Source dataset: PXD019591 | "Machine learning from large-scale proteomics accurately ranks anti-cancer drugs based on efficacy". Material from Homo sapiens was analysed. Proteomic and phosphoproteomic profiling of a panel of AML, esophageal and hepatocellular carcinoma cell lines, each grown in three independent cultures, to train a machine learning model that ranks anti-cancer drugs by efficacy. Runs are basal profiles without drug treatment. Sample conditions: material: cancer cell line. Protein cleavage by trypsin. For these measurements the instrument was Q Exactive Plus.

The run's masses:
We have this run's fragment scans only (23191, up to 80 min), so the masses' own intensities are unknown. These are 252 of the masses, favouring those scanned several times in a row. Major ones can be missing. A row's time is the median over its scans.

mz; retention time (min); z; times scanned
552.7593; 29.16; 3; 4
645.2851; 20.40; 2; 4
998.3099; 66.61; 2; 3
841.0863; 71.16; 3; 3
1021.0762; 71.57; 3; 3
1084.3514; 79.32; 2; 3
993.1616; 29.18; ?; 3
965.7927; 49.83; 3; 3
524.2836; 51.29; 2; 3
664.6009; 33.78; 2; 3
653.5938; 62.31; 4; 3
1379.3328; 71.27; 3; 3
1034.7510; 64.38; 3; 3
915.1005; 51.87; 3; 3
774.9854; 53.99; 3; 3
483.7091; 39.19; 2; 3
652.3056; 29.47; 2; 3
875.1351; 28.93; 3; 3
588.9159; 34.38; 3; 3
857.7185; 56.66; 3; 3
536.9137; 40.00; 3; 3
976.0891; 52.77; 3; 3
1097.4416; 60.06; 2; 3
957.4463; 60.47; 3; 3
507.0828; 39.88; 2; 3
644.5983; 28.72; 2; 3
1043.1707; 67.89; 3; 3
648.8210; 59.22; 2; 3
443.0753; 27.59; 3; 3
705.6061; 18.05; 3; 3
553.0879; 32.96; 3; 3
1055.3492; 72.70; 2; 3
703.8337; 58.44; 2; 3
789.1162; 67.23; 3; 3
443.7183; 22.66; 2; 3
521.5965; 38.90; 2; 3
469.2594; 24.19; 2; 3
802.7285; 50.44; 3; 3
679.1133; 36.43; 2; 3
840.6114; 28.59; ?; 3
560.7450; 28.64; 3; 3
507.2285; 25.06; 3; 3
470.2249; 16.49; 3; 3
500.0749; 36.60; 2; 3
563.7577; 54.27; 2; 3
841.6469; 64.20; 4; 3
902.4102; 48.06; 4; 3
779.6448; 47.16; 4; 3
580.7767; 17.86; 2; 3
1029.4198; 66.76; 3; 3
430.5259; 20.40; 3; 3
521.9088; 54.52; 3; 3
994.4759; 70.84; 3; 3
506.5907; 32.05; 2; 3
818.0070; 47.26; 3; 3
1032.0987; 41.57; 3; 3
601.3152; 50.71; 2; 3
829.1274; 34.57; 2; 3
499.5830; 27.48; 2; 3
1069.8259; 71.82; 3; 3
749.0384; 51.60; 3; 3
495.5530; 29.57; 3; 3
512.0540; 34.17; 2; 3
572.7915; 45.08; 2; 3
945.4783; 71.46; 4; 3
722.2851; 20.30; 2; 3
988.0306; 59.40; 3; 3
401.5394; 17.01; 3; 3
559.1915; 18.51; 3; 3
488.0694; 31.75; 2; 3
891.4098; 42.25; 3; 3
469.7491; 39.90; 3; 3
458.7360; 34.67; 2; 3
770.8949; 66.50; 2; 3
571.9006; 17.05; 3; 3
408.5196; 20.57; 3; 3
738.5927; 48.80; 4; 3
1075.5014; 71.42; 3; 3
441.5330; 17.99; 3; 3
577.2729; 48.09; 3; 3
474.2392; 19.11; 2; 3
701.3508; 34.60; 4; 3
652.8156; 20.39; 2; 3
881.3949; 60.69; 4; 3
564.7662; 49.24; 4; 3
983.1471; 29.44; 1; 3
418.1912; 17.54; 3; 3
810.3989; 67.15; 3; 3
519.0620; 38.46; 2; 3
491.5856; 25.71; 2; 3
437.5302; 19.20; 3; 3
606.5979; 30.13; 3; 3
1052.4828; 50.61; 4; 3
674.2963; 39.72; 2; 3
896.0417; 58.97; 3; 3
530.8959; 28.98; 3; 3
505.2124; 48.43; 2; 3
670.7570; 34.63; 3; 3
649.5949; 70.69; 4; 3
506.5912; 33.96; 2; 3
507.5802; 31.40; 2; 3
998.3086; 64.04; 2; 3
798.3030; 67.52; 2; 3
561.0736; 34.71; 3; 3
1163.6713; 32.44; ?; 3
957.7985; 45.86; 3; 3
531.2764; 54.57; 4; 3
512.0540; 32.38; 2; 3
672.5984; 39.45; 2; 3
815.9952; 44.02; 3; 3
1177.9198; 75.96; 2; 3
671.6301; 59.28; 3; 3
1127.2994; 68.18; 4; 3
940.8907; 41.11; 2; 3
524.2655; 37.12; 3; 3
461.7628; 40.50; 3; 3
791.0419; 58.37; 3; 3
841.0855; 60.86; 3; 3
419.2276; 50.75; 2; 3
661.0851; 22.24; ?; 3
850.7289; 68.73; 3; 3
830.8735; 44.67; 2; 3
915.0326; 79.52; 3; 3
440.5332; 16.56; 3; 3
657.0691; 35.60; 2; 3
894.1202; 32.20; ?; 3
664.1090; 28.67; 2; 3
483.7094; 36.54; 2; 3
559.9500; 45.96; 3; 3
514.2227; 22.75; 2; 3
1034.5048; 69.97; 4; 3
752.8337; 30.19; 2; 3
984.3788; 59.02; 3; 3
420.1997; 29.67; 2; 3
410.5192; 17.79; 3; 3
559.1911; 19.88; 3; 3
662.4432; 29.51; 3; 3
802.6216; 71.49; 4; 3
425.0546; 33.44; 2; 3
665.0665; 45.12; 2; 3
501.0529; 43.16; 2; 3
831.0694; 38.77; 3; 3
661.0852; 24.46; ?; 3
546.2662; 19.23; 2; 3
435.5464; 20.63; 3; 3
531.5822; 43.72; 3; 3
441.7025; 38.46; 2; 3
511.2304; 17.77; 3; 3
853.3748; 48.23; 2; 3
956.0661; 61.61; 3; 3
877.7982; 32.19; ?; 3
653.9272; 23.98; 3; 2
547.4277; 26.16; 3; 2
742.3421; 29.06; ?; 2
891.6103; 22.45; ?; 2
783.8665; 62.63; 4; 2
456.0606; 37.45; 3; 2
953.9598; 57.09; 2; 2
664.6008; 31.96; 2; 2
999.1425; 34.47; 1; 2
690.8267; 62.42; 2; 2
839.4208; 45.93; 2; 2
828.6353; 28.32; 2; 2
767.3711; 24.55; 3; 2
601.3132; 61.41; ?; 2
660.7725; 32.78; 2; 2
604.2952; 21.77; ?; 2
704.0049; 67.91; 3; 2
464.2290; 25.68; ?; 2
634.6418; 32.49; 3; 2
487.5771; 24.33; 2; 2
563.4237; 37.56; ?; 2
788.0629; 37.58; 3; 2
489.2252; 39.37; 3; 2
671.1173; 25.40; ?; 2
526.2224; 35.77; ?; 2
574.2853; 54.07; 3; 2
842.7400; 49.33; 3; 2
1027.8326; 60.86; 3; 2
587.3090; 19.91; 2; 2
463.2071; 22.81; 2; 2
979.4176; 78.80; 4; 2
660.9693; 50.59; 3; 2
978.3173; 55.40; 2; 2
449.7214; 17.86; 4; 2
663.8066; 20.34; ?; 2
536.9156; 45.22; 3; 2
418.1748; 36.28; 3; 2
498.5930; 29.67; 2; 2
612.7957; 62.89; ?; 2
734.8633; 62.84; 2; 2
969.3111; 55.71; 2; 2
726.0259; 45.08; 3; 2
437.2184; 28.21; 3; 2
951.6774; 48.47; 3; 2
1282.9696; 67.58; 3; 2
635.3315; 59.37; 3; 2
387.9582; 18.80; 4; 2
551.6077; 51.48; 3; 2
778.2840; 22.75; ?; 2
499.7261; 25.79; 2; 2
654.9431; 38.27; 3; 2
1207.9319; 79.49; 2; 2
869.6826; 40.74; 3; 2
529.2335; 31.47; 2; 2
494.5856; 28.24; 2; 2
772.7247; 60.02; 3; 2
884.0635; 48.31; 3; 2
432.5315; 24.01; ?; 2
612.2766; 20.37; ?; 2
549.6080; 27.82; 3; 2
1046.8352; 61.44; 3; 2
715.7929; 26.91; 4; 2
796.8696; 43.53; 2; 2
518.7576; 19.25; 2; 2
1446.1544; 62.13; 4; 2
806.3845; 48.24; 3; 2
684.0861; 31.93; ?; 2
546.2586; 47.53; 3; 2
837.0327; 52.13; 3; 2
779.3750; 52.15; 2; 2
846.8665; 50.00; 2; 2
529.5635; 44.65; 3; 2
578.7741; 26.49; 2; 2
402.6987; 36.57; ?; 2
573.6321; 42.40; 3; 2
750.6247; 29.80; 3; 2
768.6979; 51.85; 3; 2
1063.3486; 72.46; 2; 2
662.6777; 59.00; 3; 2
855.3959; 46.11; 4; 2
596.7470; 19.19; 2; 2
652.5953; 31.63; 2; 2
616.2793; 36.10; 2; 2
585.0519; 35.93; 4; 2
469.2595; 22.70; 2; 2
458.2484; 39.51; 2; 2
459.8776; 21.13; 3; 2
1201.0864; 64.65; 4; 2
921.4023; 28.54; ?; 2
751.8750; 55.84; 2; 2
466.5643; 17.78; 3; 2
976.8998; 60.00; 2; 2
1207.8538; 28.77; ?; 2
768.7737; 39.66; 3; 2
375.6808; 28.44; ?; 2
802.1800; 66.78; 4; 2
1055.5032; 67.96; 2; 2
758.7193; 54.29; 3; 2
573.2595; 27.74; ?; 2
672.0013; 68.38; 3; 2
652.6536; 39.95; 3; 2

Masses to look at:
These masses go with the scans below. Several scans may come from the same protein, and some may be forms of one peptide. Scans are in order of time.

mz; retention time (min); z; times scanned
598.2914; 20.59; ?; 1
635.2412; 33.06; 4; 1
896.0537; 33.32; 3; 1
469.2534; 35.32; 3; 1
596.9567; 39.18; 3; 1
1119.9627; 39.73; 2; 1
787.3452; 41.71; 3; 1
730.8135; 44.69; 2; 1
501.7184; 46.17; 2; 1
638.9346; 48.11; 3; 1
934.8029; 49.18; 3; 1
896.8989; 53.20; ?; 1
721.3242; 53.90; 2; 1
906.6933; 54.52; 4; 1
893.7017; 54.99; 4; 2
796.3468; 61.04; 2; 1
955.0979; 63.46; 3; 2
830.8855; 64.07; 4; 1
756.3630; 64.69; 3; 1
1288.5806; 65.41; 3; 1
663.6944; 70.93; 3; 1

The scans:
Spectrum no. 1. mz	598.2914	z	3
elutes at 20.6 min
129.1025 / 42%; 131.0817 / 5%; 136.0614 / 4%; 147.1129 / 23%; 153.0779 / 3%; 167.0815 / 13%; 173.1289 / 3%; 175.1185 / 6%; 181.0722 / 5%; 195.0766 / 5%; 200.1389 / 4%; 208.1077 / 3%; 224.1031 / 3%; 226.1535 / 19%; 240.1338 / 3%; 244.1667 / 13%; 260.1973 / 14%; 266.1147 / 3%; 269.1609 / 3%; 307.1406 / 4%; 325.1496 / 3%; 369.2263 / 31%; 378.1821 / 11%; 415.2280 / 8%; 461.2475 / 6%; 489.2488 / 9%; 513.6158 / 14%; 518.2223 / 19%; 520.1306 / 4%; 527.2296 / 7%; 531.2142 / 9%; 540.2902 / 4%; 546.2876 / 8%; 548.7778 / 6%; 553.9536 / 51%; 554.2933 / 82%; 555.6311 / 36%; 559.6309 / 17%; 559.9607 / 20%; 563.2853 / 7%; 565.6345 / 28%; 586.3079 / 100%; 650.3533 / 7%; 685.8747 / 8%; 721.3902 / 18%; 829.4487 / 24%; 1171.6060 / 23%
What each peak is:
y1 +K 147.1129
y8 829.4487
y8 2+ 415.2280
y12 1171.6060
y12 2+ 586.3079
y13 2+ +K 650.3533
y14 2+ +A 685.8747
y15 2+ +A 721.3902
y16 3+ +P 513.6158
y1-H2O 129.1025
y2-H2O 200.1389
b4-H3PO4 325.1496
p-H3PO4 3+ 565.6345
int(PAA) 240.1338
Matches:
1) SS[Phospho]PAAKPGSTPSRPSSAK, 60%
2) S[Phospho]SPAAKPGSTPSRPSSAK, 30%
Protein: Microtubule-associated protein RP/EB family member 2 (MAPRE2, Q15555)

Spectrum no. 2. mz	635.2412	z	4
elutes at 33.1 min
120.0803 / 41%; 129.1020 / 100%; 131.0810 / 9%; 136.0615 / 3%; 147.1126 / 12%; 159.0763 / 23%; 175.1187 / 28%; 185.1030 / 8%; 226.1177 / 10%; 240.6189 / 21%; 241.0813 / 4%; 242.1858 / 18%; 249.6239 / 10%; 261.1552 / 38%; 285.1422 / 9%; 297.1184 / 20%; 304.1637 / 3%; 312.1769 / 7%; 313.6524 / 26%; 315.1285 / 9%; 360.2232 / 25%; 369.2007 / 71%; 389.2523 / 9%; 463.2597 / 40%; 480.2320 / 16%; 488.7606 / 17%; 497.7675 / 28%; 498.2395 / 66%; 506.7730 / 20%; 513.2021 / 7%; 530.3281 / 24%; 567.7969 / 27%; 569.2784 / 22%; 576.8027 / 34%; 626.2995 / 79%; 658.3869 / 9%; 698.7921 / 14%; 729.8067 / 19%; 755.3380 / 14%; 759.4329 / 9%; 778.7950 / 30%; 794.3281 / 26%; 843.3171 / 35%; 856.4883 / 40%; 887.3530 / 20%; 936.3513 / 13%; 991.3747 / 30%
What each peak is:
y1 +R 175.1187
y2 +H 312.1769
y3 +G 369.2007
y3 2+ 185.1030
y4 +E 498.2395
y4 2+ 249.6239
y5 +A 569.2784
y5 2+ 285.1422
y6 +G 626.2995
y6 2+ 313.6524
y7 +E 755.3380
b2 +LK 242.1858
b3 +F 389.2523
y4-H2O 480.2320
y4-H2O 2+ 240.6189
y13-H3PO4 2+ 698.7921
b13-H3PO4 2+ 778.7950
b14-H3PO4 2+ 843.3171
b16-H3PO4 2+ 936.3513
int(GAEG) 315.1285
imm. F 120.0803
Matches:
1) LKFS[Phospho]DEEDGRDS[Phospho]DEEGAEGHR, 98%
Protein: Protein PRRC2A (PRRC2A, P48634)

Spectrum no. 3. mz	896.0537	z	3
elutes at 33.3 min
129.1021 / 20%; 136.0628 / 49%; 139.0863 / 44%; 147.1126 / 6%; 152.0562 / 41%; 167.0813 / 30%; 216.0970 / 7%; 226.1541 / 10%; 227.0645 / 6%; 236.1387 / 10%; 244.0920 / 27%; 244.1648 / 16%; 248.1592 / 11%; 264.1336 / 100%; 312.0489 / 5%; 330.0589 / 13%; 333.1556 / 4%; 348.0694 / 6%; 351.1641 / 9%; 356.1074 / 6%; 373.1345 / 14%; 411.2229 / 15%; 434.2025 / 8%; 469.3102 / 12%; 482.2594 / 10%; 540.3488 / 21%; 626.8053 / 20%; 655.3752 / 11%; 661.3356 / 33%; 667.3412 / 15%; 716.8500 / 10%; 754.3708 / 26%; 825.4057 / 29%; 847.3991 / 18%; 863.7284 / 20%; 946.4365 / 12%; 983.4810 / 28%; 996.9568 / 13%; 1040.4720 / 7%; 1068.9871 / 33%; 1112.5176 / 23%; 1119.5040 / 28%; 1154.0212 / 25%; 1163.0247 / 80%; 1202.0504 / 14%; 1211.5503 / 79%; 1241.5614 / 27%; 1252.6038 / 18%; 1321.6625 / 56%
What each peak is:
y1 +K 147.1126
y2 +T 248.1592
y3 +Y 411.2229
y4 +A 482.2594
y7 +GGA 667.3412
y8 +S 754.3708
y9 +A 825.4057
y11 +SA 983.4810
y12 +E 1112.5176
y13 +E 1241.5614
y19 2+ 946.4365
y20 2+ +T 996.9568
y21 2+ +S 1040.4720
y22 2+ +G 1068.9871
y23 2+ +T 1119.5040
y24 2+ +S 1163.0247
y25 2+ +P 1211.5503
y1-H2O 129.1021
y24-H2O 2+ 1154.0212
b2-H3PO4 167.0813
b3-H3PO4 264.1336
b4-H3PO4 351.1641
int(SQ) 216.0970
Matches:
1) S[Phospho]PPSTGSTYGSSQKEESAASGGAAYTK, 98%
Protein: Thyroid hormone receptor-associated protein 3 (THRAP3, Q9Y2W1)

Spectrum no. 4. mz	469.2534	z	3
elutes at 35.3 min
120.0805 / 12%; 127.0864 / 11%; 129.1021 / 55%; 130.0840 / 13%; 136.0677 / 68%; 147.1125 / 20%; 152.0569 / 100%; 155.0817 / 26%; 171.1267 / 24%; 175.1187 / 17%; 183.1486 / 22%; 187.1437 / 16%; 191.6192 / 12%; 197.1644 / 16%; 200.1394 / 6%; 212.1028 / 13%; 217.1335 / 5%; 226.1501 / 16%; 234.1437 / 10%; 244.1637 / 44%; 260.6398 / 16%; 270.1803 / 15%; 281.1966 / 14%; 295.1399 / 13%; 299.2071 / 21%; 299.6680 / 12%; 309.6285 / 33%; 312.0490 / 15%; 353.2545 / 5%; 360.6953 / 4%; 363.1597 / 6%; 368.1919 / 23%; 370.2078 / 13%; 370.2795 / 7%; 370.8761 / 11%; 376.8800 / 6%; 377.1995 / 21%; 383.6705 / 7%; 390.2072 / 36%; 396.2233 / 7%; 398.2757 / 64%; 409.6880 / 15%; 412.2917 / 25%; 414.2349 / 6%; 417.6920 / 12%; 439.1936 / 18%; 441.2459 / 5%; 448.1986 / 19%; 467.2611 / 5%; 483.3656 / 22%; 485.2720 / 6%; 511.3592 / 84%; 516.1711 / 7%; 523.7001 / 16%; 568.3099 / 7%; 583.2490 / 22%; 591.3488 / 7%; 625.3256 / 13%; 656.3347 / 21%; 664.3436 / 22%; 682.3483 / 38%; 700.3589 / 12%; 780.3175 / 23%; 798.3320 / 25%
What each peak is:
y1 +K 147.1125
y2 +P 244.1637
y5 +ATS[Phospho] 583.2490
y8 +GGT 798.3320
y9 2+ +P 448.1986
b2 +KA 200.1394
b3 +V 299.2071
b4 +V 398.2757
b5 +L 511.3592
y1-H2O 129.1021
y1-NH3 130.0840
y4-H3PO4 414.2349
y5-H3PO4 485.2720
y8-H3PO4 700.3589
y9-H2O 2+ 439.1936
b3-H2O 281.1966
a4 370.2795
a5 483.3656
int(PGG) 212.1028
int(AVV) 270.1803
Matches:
1) KAVVLPGGTATS[Phospho]PK, 90%
2) KAVVLPGGTAT[Phospho]SPK, 10%
Protein: Zinc finger protein 687 (ZNF687, Q8N1G0)

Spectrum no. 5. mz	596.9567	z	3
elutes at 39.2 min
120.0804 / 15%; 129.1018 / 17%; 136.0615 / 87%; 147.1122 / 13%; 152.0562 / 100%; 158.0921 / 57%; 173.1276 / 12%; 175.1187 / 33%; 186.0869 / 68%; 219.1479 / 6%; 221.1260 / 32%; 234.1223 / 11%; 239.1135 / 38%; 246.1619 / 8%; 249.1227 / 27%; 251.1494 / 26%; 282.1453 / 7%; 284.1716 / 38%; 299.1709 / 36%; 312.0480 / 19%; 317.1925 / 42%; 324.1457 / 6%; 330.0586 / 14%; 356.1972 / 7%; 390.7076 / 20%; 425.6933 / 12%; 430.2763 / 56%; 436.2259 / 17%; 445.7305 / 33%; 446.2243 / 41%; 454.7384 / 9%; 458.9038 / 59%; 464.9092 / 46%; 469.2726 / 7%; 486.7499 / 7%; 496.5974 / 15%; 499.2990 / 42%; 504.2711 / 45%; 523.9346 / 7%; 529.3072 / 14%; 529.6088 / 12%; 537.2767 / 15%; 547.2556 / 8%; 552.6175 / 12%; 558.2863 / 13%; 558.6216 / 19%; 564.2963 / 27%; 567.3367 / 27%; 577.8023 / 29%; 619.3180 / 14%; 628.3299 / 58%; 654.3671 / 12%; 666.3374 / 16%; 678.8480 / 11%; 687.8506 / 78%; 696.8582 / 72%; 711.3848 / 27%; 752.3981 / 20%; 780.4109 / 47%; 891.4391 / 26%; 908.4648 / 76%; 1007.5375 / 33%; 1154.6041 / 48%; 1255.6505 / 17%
What each peak is:
y1 +R 175.1187
y3 +AA 317.1925
y4 +L 430.2763
y5 +H 567.3367
y5 2+ 284.1716
y6 +S 654.3671
y7 +G 711.3848
y7 2+ 356.1972
b2 +NA 186.0869
b3 +I 299.1709
b4 +H 436.2259
b5 +T 537.2767
y8-H3PO4 780.4109
y8-H3PO4 2+ 390.7076
y9-H3PO4 908.4648
y9-H3PO4 2+ 454.7384
y10-H3PO4 1007.5375
y10-H3PO4 2+ 504.2711
y11-H3PO4 1154.6041
y11-H3PO4 2+ 577.8023
y12-H3PO4 1255.6505
y12-H3PO4 2+ 628.3299
y13-H3PO4 2+ 696.8582
b3-NH3 282.1453
b6-H2O 666.3374
b13-H3PO4 2+ 687.8506
a2 158.0921
p-H3PO4 3+ 564.2963
int(TF-CO) 221.1260
int(HT) 239.1135
int(TF) 249.1227
int(IH) 251.1494
imm. F 120.0804
Matches:
1) NAIHTFVQS[Phospho]GSHLAAR, 99%
Protein: Catalase (CAT, P04040)

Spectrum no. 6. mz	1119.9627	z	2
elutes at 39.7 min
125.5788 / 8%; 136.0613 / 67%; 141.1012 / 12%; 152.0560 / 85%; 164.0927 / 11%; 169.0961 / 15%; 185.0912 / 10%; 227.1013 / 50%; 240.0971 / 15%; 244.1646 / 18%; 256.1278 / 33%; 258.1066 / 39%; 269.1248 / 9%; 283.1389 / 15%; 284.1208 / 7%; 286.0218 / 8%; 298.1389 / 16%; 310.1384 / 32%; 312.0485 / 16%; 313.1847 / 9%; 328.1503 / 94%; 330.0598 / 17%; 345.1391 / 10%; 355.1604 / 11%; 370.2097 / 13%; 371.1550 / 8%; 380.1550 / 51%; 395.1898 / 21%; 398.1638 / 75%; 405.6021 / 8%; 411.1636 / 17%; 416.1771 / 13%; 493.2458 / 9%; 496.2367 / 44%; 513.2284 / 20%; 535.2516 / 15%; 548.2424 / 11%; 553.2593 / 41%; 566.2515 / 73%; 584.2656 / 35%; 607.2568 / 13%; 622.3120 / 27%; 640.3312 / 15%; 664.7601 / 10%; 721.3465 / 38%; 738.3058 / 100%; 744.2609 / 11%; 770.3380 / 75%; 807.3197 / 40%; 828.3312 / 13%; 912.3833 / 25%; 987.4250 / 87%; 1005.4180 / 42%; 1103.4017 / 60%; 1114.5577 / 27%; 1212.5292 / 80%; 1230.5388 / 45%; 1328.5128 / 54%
What each peak is:
y2 +PK 244.1646
y3 +S[Phospho] 411.1636
y6 +PET 738.3058
y9 +PTS[Phospho] 1103.4017
y11 +PQ 1328.5128
y11 2+ 664.7601
y14 2+ +PET 828.3312
y16 2+ +PA 912.3833
b3 +EGA 258.1066
b5 +AS 416.1771
b6 +P 513.2284
b7 +A 584.2656
y3-H3PO4 313.1847
y6-H3PO4 640.3312
y7-H3PO4 807.3197
y9-H3PO4 1005.4180
y11-H3PO4 1230.5388
b3-H2O 240.0971
b5-H2O 398.1638
b7-H2O 566.2515
int(ASP) 256.1278
int(APE) 298.1389
int(PET-H2O) 310.1384
int(PET) 328.1503
int(PAPE) 395.1898
int(PAPET) 496.2367
int(PETPQ) 553.2593
Matches:
1) EGAASPAPETPQPTS[Phospho]PETS[Phospho]PK, 95%
Protein: Coiled-coil domain-containing protein 9 (CCDC9, Q9Y3X0)

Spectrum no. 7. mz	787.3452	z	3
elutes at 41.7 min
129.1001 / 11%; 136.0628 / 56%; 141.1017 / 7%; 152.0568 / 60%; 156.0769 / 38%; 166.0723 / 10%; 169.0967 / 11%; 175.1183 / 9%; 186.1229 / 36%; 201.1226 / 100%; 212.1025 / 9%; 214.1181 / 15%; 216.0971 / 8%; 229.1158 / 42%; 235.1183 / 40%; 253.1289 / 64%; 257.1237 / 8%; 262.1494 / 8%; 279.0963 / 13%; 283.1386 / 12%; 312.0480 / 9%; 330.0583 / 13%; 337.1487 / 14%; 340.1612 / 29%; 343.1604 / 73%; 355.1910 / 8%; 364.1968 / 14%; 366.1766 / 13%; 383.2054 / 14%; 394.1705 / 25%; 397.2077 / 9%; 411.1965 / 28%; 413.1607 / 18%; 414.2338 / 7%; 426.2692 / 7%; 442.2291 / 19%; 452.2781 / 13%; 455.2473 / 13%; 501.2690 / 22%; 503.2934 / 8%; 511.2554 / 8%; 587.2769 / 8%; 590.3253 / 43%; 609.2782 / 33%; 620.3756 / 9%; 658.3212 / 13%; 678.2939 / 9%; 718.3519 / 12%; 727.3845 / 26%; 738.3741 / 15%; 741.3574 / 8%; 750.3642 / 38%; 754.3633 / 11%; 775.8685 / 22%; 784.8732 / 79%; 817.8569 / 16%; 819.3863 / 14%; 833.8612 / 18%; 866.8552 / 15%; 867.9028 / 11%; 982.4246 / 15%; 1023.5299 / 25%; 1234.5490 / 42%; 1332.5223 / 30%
What each peak is:
y1 +H 156.0769
y2 +P 253.1289
y3 +C[Carbamidomethyl] 413.1607
y5 +PV 609.2782
y11 1332.5223
y15 2+ 866.8552
b2 +DI 229.1158
b3 +N 343.1604
b4 +V 442.2291
y2-H2O 235.1183
y6-H3PO4 678.2939
y11-H3PO4 1234.5490
y15-H3PO4 2+ 817.8569
b5-H2O 511.2554
b8-H2O 754.3633
a2 201.1226
a4 414.2338
Matches:
1) DINVSVGSQQPDTKDS[Phospho]PVC[Carbamidomethyl]PH, 95%
Protein: Lipopolysaccharide-responsive and beige-like anchor protein (LRBA, P50851)

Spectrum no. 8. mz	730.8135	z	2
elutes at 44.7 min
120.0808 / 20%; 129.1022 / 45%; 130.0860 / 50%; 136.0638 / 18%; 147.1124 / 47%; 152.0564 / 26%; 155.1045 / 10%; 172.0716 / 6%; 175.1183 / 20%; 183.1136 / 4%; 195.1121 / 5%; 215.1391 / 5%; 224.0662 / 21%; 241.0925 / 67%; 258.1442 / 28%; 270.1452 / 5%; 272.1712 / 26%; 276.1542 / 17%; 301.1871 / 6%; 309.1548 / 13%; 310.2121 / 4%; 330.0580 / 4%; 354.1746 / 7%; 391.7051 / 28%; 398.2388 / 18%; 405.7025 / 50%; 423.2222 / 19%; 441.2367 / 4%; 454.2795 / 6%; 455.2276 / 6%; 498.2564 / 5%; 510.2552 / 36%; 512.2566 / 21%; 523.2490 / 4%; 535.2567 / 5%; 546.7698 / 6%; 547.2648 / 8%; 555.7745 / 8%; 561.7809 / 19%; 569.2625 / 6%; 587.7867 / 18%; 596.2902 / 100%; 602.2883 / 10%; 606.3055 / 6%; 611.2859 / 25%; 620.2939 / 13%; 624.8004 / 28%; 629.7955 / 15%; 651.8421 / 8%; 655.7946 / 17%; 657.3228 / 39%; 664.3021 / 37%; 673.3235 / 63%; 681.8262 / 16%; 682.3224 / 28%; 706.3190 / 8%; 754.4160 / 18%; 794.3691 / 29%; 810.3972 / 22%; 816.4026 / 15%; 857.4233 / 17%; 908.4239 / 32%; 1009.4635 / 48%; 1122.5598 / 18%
What each peak is:
y1 +K 147.1124
y2 +E 276.1542
y3 +F 423.2222
y4 +S 510.2552
y5 +F 657.3228
y7 +NH 908.4239
y8 +T 1009.4635
y9 +L 1122.5598
y9 2+ 561.7809
b2 +NG 172.0716
y1-H2O 129.1022
y1-NH3 130.0860
y2-H2O 258.1442
y10-H3PO4 2+ 596.2902
y11-H3PO4 2+ 624.8004
b3-H3PO4 241.0925
b4-H3PO4 354.1746
b5-H3PO4 455.2276
b6-H3PO4 569.2625
b7-H3PO4 706.3190
p-H3PO4 2+ 681.8262
int(LT) 215.1391
imm. F 120.0808
Matches:
1) NGS[Phospho]LTNHFSFEK, 99%
Protein: Trifunctional purine biosynthetic protein adenosine-3 (GART, P22102)

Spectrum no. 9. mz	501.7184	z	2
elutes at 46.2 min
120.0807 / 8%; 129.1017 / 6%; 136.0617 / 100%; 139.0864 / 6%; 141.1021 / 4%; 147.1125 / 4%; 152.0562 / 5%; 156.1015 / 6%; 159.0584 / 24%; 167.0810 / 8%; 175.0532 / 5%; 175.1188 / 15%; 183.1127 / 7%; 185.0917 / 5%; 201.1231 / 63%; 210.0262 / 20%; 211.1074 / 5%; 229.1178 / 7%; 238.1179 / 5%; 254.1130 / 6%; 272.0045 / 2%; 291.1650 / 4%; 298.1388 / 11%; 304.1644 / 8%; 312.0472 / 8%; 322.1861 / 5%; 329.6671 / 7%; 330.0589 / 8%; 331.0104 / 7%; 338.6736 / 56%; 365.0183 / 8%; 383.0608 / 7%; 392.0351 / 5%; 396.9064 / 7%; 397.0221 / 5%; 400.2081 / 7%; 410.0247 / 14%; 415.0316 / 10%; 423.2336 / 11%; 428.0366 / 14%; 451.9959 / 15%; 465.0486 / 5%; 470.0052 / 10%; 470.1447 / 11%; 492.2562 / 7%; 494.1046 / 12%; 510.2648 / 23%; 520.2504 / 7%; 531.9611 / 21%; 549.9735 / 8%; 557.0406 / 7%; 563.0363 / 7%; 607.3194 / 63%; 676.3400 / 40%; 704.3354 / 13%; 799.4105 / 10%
What each peak is:
y1 +R 175.1188
y2 +F 322.1861
y3 +T 423.2336
y4 +S 510.2648
y5 +P 607.3194
y5 2+ 304.1644
b2 +DI 229.1178
y4-H2O 492.2562
y6-H3PO4 676.3400
y6-H3PO4 2+ 338.6736
b2-H2O 211.1074
b3-H3PO4 298.1388
a2 201.1231
int(PS-H2O) 167.0810
int(PS) 185.0917
imm. F 120.0807
Matches:
1) DIS[Phospho]PSTFR, 99%
Protein: Thyroid hormone receptor-associated protein 3 (THRAP3, Q9Y2W1)

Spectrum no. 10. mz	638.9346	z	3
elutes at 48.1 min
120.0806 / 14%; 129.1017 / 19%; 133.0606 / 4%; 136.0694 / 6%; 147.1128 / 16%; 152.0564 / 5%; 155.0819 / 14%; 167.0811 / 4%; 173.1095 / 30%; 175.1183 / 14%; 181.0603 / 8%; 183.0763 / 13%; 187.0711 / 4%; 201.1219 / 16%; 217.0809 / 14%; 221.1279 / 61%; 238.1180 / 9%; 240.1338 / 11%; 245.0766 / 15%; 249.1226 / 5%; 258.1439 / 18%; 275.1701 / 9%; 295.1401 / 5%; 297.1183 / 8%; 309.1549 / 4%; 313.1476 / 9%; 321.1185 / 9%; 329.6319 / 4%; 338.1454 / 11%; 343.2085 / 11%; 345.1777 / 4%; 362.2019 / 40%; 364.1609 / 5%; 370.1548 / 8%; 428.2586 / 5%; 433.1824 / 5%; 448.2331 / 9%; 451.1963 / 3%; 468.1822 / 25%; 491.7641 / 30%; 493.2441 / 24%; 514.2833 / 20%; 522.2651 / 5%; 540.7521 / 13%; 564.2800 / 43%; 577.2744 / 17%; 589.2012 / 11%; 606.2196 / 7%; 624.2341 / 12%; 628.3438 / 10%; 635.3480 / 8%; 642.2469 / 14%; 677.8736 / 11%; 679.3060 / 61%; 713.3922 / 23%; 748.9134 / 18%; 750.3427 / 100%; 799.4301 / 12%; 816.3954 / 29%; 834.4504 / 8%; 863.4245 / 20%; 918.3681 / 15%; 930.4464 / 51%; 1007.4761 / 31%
What each peak is:
y1 +K 147.1128
y2 +Q 275.1701
y3 +S 362.2019
y4 +M 493.2441
y5 +A 564.2800
y6 +D 679.3060
y7 +A 750.3427
y8 +L 863.4245
y10 +GS 1007.4761
y1-H2O 129.1017
y2-NH3 258.1439
y3-NH3 345.1777
y4-H2O 2+ 238.1180
b2-H2O 183.0763
b3-H2O 297.1183
b5-H2O 468.1822
b7-H3PO4 642.2469
int(AD) 187.0711
int(SL) 201.1219
int(PAGS) 313.1476
Matches:
1) EANNGSS[Phospho]PAGSLADAMSQK, 80%
2) EANNGS[Phospho]SPAGSLADAMSQK, 20%
Protein: Signal transducer and activator of transcription 5B (STAT5B, P51692)

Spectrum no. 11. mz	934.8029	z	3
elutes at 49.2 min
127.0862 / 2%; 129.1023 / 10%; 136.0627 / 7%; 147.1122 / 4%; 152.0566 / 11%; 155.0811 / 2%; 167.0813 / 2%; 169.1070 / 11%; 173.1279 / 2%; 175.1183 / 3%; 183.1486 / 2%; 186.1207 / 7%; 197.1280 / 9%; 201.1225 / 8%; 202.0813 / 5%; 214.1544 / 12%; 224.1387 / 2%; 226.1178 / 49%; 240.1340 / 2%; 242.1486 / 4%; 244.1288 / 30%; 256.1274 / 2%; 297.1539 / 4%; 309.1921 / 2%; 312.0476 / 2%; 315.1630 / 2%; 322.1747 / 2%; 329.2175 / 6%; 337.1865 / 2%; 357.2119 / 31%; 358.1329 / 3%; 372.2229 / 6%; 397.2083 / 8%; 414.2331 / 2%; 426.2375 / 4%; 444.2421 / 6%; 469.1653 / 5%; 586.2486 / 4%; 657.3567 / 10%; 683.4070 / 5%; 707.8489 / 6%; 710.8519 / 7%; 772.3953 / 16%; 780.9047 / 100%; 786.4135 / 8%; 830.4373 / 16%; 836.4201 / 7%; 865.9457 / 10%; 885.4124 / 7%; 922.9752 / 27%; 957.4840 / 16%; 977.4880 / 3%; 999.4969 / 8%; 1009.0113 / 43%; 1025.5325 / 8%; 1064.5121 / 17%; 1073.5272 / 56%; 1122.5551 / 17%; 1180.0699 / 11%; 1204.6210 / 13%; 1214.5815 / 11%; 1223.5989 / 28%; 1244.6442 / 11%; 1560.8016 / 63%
What each peak is:
y1 +K 147.1122
y6 683.4070
y13 1560.8016
y13 2+ 780.9047
y14 2+ +V 830.4373
y15 2+ +A 865.9457
y16 2+ +N 922.9752
y18 2+ +GD 1009.0113
y19 2+ +E 1073.5272
y21 2+ +NV 1180.0699
b2 +[Carbamyl]-SL 244.1288
b3 +L 357.2119
b4 +S 444.2421
b6 +NV 657.3567
b7 +E 786.4135
b22 2+ 1223.5989
y1-H2O 129.1023
y13-NH3 2+ 772.3953
y19-H2O 2+ 1064.5121
b2-H2O 226.1178
b4-H2O 426.2375
b22-H2O 2+ 1214.5815
a3 329.2175
int(LS-CO) 173.1279
int(VP) 197.1280
int(LS) 201.1225
int(SN) 202.0813
int(LSN-H2O) 297.1539
int(LSN) 315.1630
int(GDNA) 358.1329
int(LSNV) 414.2331
Matches:
1) [Carbamyl]-SLLSNVEGDNAVPMQHNNRPTQPLK, 90%
Protein: Carbonic anhydrase 1 (CA1, P00915)

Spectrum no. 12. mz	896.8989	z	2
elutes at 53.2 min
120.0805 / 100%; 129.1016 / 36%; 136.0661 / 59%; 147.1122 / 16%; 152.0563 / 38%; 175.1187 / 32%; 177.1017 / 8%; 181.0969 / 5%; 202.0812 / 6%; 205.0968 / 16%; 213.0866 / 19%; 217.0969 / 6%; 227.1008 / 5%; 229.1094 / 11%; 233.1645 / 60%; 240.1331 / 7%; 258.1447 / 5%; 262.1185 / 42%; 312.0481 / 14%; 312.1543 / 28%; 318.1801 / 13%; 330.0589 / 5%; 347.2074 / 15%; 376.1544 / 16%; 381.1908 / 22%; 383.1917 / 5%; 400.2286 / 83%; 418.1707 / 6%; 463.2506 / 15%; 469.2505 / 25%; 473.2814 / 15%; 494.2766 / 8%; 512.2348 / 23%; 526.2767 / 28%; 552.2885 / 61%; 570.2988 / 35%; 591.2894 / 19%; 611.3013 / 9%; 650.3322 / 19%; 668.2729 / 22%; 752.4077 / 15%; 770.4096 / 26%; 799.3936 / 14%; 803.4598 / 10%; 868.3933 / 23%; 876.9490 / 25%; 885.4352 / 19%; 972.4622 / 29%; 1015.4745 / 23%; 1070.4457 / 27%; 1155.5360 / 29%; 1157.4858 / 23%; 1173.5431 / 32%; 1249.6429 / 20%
What each peak is:
y1 +R 175.1187
y3 +PQ 400.2286
y5 +TS[Phospho] 668.2729
y7 +TV 868.3933
y9 +SD 1070.4457
y10 +S 1157.4858
b3 +LFG 318.1801
y4-H3PO4 469.2505
y5-H3PO4 570.2988
y7-H3PO4 770.4096
y8-H3PO4 885.4352
y9-H3PO4 972.4622
y11-H3PO4 1173.5431
a2 233.1645
int(FG-CO) 177.1017
int(NS) 202.0812
int(FG) 205.0968
int(FN) 262.1185
imm. F 120.0805
Matches:
1) LFGGFNSSDTVTS[Phospho]PQR, 98%
Protein: Proto-oncogene tyrosine-protein kinase Src (SRC, P12931)

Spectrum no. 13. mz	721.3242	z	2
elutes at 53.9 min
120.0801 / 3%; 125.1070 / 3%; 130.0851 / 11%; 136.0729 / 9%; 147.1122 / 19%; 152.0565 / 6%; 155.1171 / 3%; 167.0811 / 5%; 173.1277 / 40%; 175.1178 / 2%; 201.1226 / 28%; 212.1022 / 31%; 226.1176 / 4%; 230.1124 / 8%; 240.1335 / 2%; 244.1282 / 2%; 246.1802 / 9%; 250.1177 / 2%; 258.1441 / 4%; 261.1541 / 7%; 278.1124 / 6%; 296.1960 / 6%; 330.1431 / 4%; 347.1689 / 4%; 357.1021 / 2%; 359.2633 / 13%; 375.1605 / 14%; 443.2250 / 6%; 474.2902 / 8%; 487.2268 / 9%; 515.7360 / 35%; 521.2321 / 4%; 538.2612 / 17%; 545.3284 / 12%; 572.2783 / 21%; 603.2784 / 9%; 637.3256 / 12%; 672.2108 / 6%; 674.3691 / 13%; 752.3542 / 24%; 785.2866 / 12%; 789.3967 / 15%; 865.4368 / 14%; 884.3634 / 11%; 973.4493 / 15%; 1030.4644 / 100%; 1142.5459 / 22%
What each peak is:
y1 +K 147.1122
y2 +V 246.1802
y3 +L 359.2633
y4 +D 474.2902
y5 +A 545.3284
y6 +E 674.3691
y7 +D 789.3967
b2 +LS 201.1226
y1-NH3 130.0851
y9-H3PO4 973.4493
y9-H3PO4 2+ 487.2268
y10-H3PO4 1030.4644
y10-H3PO4 2+ 515.7360
y11-H3PO4 2+ 572.2783
b3-H2O 296.1960
a2 173.1277
int(SLG-H2O) 240.1335
int(SLG) 258.1441
Matches:
1) LSLGS[Phospho]DDEADLVK, 99%
Protein: Cortactin-binding protein 2 (CTTNBP2, Q8WZ74)

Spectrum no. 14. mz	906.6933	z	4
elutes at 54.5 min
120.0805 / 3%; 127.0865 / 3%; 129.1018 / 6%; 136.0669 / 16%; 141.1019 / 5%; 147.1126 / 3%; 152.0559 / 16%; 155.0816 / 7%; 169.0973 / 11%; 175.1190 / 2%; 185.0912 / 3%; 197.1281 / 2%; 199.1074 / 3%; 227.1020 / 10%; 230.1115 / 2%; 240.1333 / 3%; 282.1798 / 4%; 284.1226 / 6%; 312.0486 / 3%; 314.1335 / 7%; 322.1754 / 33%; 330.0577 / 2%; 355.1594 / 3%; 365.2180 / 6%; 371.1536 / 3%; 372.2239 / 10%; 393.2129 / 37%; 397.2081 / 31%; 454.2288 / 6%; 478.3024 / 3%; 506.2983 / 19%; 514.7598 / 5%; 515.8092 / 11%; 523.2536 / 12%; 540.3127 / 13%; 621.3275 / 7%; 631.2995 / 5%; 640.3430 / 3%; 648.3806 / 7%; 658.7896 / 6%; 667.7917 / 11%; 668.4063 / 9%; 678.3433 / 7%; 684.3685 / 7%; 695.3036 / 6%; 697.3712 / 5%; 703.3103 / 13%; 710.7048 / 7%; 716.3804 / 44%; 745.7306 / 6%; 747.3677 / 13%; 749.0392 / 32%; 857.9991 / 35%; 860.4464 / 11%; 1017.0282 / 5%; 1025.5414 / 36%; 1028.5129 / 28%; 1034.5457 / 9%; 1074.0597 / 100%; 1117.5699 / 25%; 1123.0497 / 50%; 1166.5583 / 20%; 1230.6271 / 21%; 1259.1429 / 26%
What each peak is:
y1 +K 147.1126
y3 +PQ 372.2239
y5 +PA 540.3127
y6 +K 668.4063
y9 2+ +PHK 515.8092
y12 2+ +PVS[Phospho] 697.3712
y20 2+ 1123.0497
y20 3+ 749.0392
y21 2+ +S 1166.5583
b3 +[Gln->pyro-Glu]-QLP 322.1754
b4 +A 393.2129
b5 +L 506.2983
b6 +D 621.3275
b7 +G 678.3433
y1-H2O 129.1018
y12-H3PO4 2+ 648.3806
y19-H3PO4 2+ 1025.5414
y20-H3PO4 2+ 1074.0597
y21-H3PO4 2+ 1117.5699
y23-H3PO4 2+ 1230.6271
y24-H3PO4 2+ 1259.1429
b8-H2O 747.3677
b9-H2O 860.4464
a2 197.1281
a4 365.2180
a5 478.3024
int(GP-CO) 127.0865
int(PA-CO) 141.1019
int(GP) 155.0816
int(PA) 169.0973
int(SP) 185.0912
int(PE-CO) 199.1074
int(PE) 227.1020
int(LPA) 282.1798
int(GPE) 284.1226
int(PES) 314.1335
int(GPES) 371.1536
int(PALD) 397.2081
int(PALDG) 454.2288
int(PPAQE) 523.2536
Matches:
1) [Gln->pyro-Glu]-QLPALDGSLMGPESPPAQEEEAPVS[Phospho]PHKKPAPQK, 90%
Protein: Protein KRI1 homolog (KRI1, Q8N9T8)

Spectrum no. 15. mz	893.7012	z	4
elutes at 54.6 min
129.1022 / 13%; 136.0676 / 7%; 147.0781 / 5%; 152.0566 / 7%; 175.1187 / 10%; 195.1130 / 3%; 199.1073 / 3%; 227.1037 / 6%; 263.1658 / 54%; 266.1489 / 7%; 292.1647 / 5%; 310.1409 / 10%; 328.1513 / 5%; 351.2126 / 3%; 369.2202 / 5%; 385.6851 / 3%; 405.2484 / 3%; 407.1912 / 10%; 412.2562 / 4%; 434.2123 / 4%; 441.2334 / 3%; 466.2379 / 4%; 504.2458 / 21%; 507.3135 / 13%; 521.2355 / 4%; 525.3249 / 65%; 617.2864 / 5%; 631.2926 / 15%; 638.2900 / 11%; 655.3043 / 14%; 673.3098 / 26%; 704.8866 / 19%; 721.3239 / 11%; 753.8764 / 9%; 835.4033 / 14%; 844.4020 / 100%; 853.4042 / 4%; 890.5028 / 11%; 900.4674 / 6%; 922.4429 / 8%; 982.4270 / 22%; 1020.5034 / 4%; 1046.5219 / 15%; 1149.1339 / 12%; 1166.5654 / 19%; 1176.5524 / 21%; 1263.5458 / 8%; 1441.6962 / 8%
What each peak is:
y1 +R 175.1187
y4 +PPR 525.3249
y4 2+ 263.1658
y13 2+ 753.8764
b6 673.3098
b7 2+ +P 385.6851
b8 2+ +P 434.2123
b11 +PPD 1176.5524
b14 +PPA 1441.6962
y4-H2O 507.3135
y13-H3PO4 2+ 704.8866
b6-H2O 655.3043
int(PPA) 266.1489
int(PPP) 292.1647
int(PPD) 310.1409
int(ETP) 328.1513
int(PPR) 351.2126
int(PPPL) 405.2484
int(PPPD) 407.1912
int(PETL) 441.2334
int(DPPR) 466.2379
int(PPPPD) 504.2458
Matches:
1) KQDAETPPPPDPPAPETLLAPPPLPST[Phospho]PDPPRR, 65%
2) KQDAETPPPPDPPAPETLLAPPPLPS[Phospho]TPDPPRR, 25%
Protein: Proline and serine-rich protein 2 (PROSER2, Q86WR7)

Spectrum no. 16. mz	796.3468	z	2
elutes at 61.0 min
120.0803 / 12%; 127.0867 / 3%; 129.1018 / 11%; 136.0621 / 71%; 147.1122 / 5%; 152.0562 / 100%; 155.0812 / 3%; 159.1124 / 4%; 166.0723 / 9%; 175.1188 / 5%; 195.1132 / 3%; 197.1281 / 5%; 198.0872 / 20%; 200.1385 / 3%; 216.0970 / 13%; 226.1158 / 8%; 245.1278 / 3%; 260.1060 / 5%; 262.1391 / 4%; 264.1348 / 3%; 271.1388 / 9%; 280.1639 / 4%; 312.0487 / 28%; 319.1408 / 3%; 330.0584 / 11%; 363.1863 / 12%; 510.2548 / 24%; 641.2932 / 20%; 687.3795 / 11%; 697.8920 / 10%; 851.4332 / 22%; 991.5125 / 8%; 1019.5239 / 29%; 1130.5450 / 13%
What each peak is:
y1 +K 147.1122
y2 +D 262.1391
y3 +T 363.1863
y4 +F 510.2548
y5 +M 641.2932
y7 +PL 851.4332
b3 +GSA 216.0970
y1-H2O 129.1018
y9-H3PO4 1019.5239
b3-H2O 198.0872
imm. F 120.0803
Matches:
1) GSAMQVS[Phospho]PLMFTDK, 99%
Protein: Lipopolysaccharide-responsive and beige-like anchor protein (LRBA, P50851)

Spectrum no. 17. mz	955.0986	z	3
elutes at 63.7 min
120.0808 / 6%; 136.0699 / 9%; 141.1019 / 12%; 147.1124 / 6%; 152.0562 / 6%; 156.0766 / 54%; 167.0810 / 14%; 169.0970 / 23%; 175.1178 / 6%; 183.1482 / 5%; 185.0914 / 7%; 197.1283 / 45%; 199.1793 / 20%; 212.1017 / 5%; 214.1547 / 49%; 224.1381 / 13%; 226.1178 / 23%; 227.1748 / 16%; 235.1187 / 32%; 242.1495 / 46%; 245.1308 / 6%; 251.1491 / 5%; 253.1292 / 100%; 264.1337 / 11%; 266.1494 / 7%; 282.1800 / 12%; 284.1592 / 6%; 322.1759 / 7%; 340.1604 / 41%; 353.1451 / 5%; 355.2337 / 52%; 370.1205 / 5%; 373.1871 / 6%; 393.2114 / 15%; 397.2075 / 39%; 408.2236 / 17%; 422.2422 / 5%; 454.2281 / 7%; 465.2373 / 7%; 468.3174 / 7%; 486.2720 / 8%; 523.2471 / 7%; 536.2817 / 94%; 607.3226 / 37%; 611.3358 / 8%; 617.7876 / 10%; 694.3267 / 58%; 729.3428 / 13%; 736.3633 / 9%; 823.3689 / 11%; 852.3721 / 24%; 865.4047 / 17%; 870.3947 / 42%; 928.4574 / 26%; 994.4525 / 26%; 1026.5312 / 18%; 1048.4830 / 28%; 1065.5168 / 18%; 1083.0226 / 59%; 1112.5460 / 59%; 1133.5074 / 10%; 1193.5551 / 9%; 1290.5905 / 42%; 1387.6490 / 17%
What each peak is:
y1 +H 156.0766
y2 +P 253.1292
y3 +S 340.1604
y5 +PV 536.2817
y6 +A 607.3226
y7 +E 736.3633
y8 +E 865.4047
y9 +E 994.4525
y11 +AQ 1193.5551
y12 +P 1290.5905
y13 +P 1387.6490
y13 2+ 694.3267
b2 +QL 242.1495
b10 1026.5312
y2-H2O 235.1187
y17-H3PO4 2+ 870.3947
b2-H2O 224.1381
b3-NH3 322.1759
b4-NH3 393.2114
a2 214.1547
int(PA-CO) 141.1019
int(SP-H2O) 167.0810
int(PA) 169.0970
int(SP) 185.0914
int(PV) 197.1283
int(LM) 245.1308
int(PPA) 266.1494
int(LPA) 282.1800
int(PVS) 284.1592
int(PALD) 397.2075
int(PALDG) 454.2281
int(PPAQE) 523.2471
Matches:
1) QLPALDGSLMGPES[Phospho]PPAQEEEAPVSPH, 95%
Protein: Protein KRI1 homolog (KRI1, Q8N9T8)

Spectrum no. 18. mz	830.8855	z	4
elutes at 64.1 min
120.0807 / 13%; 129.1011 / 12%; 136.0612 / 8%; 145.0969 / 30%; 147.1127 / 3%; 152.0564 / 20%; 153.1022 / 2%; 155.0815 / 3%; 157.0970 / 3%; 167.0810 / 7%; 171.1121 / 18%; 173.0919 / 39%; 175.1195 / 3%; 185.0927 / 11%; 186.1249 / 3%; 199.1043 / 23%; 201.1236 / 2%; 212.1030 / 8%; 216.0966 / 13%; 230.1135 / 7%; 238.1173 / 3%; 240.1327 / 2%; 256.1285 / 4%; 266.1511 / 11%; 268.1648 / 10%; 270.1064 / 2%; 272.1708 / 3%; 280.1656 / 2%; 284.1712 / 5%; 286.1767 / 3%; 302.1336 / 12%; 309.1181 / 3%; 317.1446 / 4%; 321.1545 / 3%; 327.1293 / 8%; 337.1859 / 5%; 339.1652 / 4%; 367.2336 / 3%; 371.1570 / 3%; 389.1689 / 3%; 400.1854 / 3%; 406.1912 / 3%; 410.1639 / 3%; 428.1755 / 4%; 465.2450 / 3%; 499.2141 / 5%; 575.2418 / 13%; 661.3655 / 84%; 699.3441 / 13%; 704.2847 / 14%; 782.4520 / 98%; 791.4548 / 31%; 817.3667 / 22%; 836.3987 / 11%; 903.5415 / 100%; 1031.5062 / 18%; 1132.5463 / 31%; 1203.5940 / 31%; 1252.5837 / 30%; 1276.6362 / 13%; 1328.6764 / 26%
What each peak is:
y1 +K 147.1127
y2 +H 284.1712
y4 +C[Carbamidomethyl]M 575.2418
y5 +E 704.2847
y6 +L 817.3667
y8 +TL 1031.5062
y9 +T 1132.5463
y11 +PV 1328.6764
b2 +TA 173.0919
b3 +E 302.1336
b4 +S 389.1689
b24 2+ 1252.5837
y1-H2O 129.1011
y6-H2O 2+ 400.1854
y12-H3PO4 2+ 699.3441
b2-H2O 155.0815
b4-H2O 371.1570
b5-H2O 499.2141
b24-H3PO4 2+ 1203.5940
a2 145.0969
int(PSA-H2O) 238.1173
int(PSA) 256.1285
int(SQT) 317.1446
imm. F 120.0807
Matches:
1) TAESQTPTPSATSFFSGKS[Phospho]PVTTLLEC[Carbamidomethyl]MHK, 65%
2) TAESQT[Phospho]PTPSATSFFSGKSPVTTLLEC[Carbamidomethyl]MHK, 10%
3) TAESQTPT[Phospho]PSATSFFSGKSPVTTLLEC[Carbamidomethyl]MHK, 5%
Protein: Double-stranded RNA-specific adenosine deaminase (ADAR, P55265), if the peptide is right

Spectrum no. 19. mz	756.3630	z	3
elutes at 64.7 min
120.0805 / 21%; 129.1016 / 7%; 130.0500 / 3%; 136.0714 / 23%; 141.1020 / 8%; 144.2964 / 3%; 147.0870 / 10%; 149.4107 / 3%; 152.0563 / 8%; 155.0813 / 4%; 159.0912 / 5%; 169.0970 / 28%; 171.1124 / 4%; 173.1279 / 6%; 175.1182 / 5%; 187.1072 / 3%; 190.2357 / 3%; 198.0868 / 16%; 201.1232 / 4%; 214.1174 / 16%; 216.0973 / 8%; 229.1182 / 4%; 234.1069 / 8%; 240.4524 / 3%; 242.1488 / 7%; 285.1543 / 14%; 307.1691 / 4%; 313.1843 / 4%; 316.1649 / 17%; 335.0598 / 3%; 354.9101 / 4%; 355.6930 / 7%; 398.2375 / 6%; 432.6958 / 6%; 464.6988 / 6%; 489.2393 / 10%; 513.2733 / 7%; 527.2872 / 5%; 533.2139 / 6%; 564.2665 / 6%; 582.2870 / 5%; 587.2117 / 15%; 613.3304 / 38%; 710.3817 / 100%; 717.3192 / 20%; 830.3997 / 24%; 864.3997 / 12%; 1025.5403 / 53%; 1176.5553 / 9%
What each peak is:
y6 613.3304
y6 2+ 307.1691
y7 +P 710.3817
y7 2+ 355.6930
y10 +PAF 1025.5403
y10 2+ 513.2733
y1-H2O 129.1016
b7-H3PO4 717.3192
b8-H3PO4 830.3997
int(PA-CO) 141.1020
int(PA) 169.0970
int(IG) 171.1124
int(SV) 187.1072
int(GAS-H2O) 198.0868
int(DL-CO) 201.1232
int(GAS) 216.0973
int(DL) 229.1182
int(IGA) 242.1488
int(PAF) 316.1649
imm. F 120.0805
Matches:
1) QAS[Phospho]YGDLIGASVPAFPPPSANK, 40%
2) QASYGDLIGAS[Phospho]VPAFPPPSANK, 15%
Protein: Cortactin-binding protein 2 (CTTNBP2, Q8WZ74), if the peptide is right

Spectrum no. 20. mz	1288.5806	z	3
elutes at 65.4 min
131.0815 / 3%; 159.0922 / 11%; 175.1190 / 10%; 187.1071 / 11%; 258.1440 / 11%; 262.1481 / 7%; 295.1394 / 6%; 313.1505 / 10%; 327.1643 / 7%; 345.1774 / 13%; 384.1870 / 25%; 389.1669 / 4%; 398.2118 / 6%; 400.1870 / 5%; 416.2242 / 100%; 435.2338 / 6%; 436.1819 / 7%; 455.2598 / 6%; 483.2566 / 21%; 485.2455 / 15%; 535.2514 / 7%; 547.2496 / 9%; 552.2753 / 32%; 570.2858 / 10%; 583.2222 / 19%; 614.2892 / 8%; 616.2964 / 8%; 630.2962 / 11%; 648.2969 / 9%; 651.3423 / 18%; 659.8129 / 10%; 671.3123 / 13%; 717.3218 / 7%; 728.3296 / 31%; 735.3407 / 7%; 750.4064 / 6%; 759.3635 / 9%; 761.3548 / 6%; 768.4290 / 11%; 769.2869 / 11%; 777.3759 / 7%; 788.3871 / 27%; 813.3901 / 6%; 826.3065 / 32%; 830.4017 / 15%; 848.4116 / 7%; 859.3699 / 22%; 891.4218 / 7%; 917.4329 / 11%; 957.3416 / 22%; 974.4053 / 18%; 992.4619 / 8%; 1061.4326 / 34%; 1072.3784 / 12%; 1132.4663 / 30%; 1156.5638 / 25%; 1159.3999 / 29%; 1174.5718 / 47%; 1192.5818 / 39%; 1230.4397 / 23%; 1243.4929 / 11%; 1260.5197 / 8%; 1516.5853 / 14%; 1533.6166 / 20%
What each peak is:
y1 +R 175.1190
y2 +S 262.1481
y4 +PG 416.2242
y5 +S[Phospho] 583.2222
y7 +GE 769.2869
y8 +G 826.3065
y9 +M 957.3416
y10 +D 1072.3784
y11 +S 1159.3999
y12 +A 1230.4397
y15 +SAQ 1516.5853
b3 +SAV 258.1440
b4 +S 345.1774
b8 777.3759
b9 +N 891.4218
b10 +T 992.4619
b12 +SI 1192.5818
y4-H2O 398.2118
y5-H3PO4 485.2455
y6-H3PO4 614.2892
y7-H3PO4 671.3123
y8-H3PO4 728.3296
y9-H3PO4 859.3699
y10-H3PO4 974.4053
y11-H3PO4 1061.4326
y12-H3PO4 1132.4663
y13-H3PO4 1260.5197
y16-H3PO4 1533.6166
b4-H2O 327.1643
b8-H2O 759.3635
b12-H2O 1174.5718
a2 131.0815
int(VS) 187.1071
int(PTN-H2O) 295.1394
int(PTN) 313.1505
int(PTNA) 384.1870
int(SSVD) 389.1669
int(PTNAV) 483.2566
int(PSTFN) 547.2496
int(PTNAVS) 570.2858
int(PSTFNT) 648.2969
Matches:
1) SAVSPSTFNTSIPTNAVSVVSSVDSAQASDMGGES[Phospho]PGSR, 98%
Protein: Lipopolysaccharide-responsive and beige-like anchor protein (LRBA, P50851)

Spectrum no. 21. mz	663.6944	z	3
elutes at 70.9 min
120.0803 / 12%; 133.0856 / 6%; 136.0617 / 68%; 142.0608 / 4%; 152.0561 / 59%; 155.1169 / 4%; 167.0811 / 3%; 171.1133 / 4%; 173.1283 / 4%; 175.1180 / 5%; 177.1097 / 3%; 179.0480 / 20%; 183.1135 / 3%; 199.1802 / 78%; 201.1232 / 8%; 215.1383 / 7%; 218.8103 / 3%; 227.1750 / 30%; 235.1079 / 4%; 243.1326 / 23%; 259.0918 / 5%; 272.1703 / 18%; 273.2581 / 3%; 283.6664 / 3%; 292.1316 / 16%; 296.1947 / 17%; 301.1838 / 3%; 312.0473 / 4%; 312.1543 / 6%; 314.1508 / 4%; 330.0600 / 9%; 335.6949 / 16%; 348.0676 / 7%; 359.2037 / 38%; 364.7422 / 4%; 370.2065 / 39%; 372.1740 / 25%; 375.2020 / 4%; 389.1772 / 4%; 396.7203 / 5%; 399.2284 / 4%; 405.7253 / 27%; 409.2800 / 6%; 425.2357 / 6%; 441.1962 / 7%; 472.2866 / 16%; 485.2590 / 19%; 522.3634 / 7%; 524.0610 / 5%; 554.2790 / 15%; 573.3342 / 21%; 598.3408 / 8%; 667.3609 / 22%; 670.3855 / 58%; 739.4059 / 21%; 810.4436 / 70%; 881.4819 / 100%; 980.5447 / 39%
What each peak is:
y1 +R 175.1180
y2 +P 272.1703
y3 +S 359.2037
y4 +L 472.2866
y5 +T 573.3342
y6 +P 670.3855
y6 2+ 335.6949
b2 +II 227.1750
b5 +IEE 598.3408
y7-H3PO4 739.4059
y7-H3PO4 2+ 370.2065
y8-H3PO4 810.4436
y8-H3PO4 2+ 405.7253
y9-H3PO4 881.4819
y10-H3PO4 980.5447
a2 199.1802
int(VA) 171.1133
int(LS-CO) 173.1283
int(LS-H2O) 183.1135
int(LS) 201.1232
int(TL) 215.1383
int(IE) 243.1326
int(EE) 259.0918
int(IEE) 372.1740
int(IIEE) 485.2590
Matches:
1) IIIEELSLVAAS[Phospho]PTLSPR, 99%
Protein: Serine/threonine-protein kinase N2 (PKN2, Q16513)

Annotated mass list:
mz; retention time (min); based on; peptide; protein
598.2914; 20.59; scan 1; SS[Phospho]PAAKPGSTPSRPSSAK (site uncertain); MAPRE2
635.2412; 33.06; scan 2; LKFS[Phospho]DEEDGRDS[Phospho]DEEGAEGHR; PRRC2A
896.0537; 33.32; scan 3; S[Phospho]PPSTGSTYGSSQKEESAASGGAAYTK; THRAP3
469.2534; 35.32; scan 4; KAVVLPGGTATS[Phospho]PK (site uncertain); ZNF687
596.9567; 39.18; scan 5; NAIHTFVQS[Phospho]GSHLAAR; CAT
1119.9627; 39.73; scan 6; EGAASPAPETPQPTS[Phospho]PETS[Phospho]PK; CCDC9
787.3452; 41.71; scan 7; DINVSVGSQQPDTKDS[Phospho]PVC[Carbamidomethyl]PH; LRBA
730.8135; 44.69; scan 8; NGS[Phospho]LTNHFSFEK; GART
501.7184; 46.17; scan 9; DIS[Phospho]PSTFR; THRAP3
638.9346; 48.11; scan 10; EANNGSS[Phospho]PAGSLADAMSQK (site uncertain); STAT5B
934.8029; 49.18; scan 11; [Carbamyl]-SLLSNVEGDNAVPMQHNNRPTQPLK; CA1
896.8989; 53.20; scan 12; LFGGFNSSDTVTS[Phospho]PQR; SRC
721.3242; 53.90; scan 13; LSLGS[Phospho]DDEADLVK; CTTNBP2
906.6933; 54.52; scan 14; [Gln->pyro-Glu]-QLPALDGSLMGPESPPAQEEEAPVS[Phospho]PHKKPAPQK; KRI1
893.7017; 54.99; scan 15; KQDAETPPPPDPPAPETLLAPPPLPST[Phospho]PDPPRR (site uncertain); PROSER2
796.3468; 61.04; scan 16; GSAMQVS[Phospho]PLMFTDK; LRBA
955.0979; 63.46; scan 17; QLPALDGSLMGPES[Phospho]PPAQEEEAPVSPH; KRI1
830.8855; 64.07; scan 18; TAESQTPTPSATSFFSGKS[Phospho]PVTTLLEC[Carbamidomethyl]MHK (uncertain); ADAR, if the peptide is right
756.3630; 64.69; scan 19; QAS[Phospho]YGDLIGASVPAFPPPSANK (only a guess); CTTNBP2, if the peptide is right
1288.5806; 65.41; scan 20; SAVSPSTFNTSIPTNAVSVVSSVDSAQASDMGGES[Phospho]PGSR; LRBA
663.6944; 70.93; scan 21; IIIEELSLVAAS[Phospho]PTLSPR; PKN2

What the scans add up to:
- Scans 3 and 9: 2 peptides of Thyroid hormone receptor-associated protein 3 (THRAP3, Q9Y2W1). These scans cover residues 320-346 and 680-687 of its 955 residues.
- Scans 7, 16 and 20: 3 peptides of Lipopolysaccharide-responsive and beige-like anchor protein (LRBA, P50851). These scans cover residues 964-984, 1733-1771 and 2490-2503 of its 2863 residues.
- Scans 14 and 17: 2 peptides of Protein KRI1 homolog (KRI1, Q8N9T8). These scans cover residues 615-648 of its 703 residues.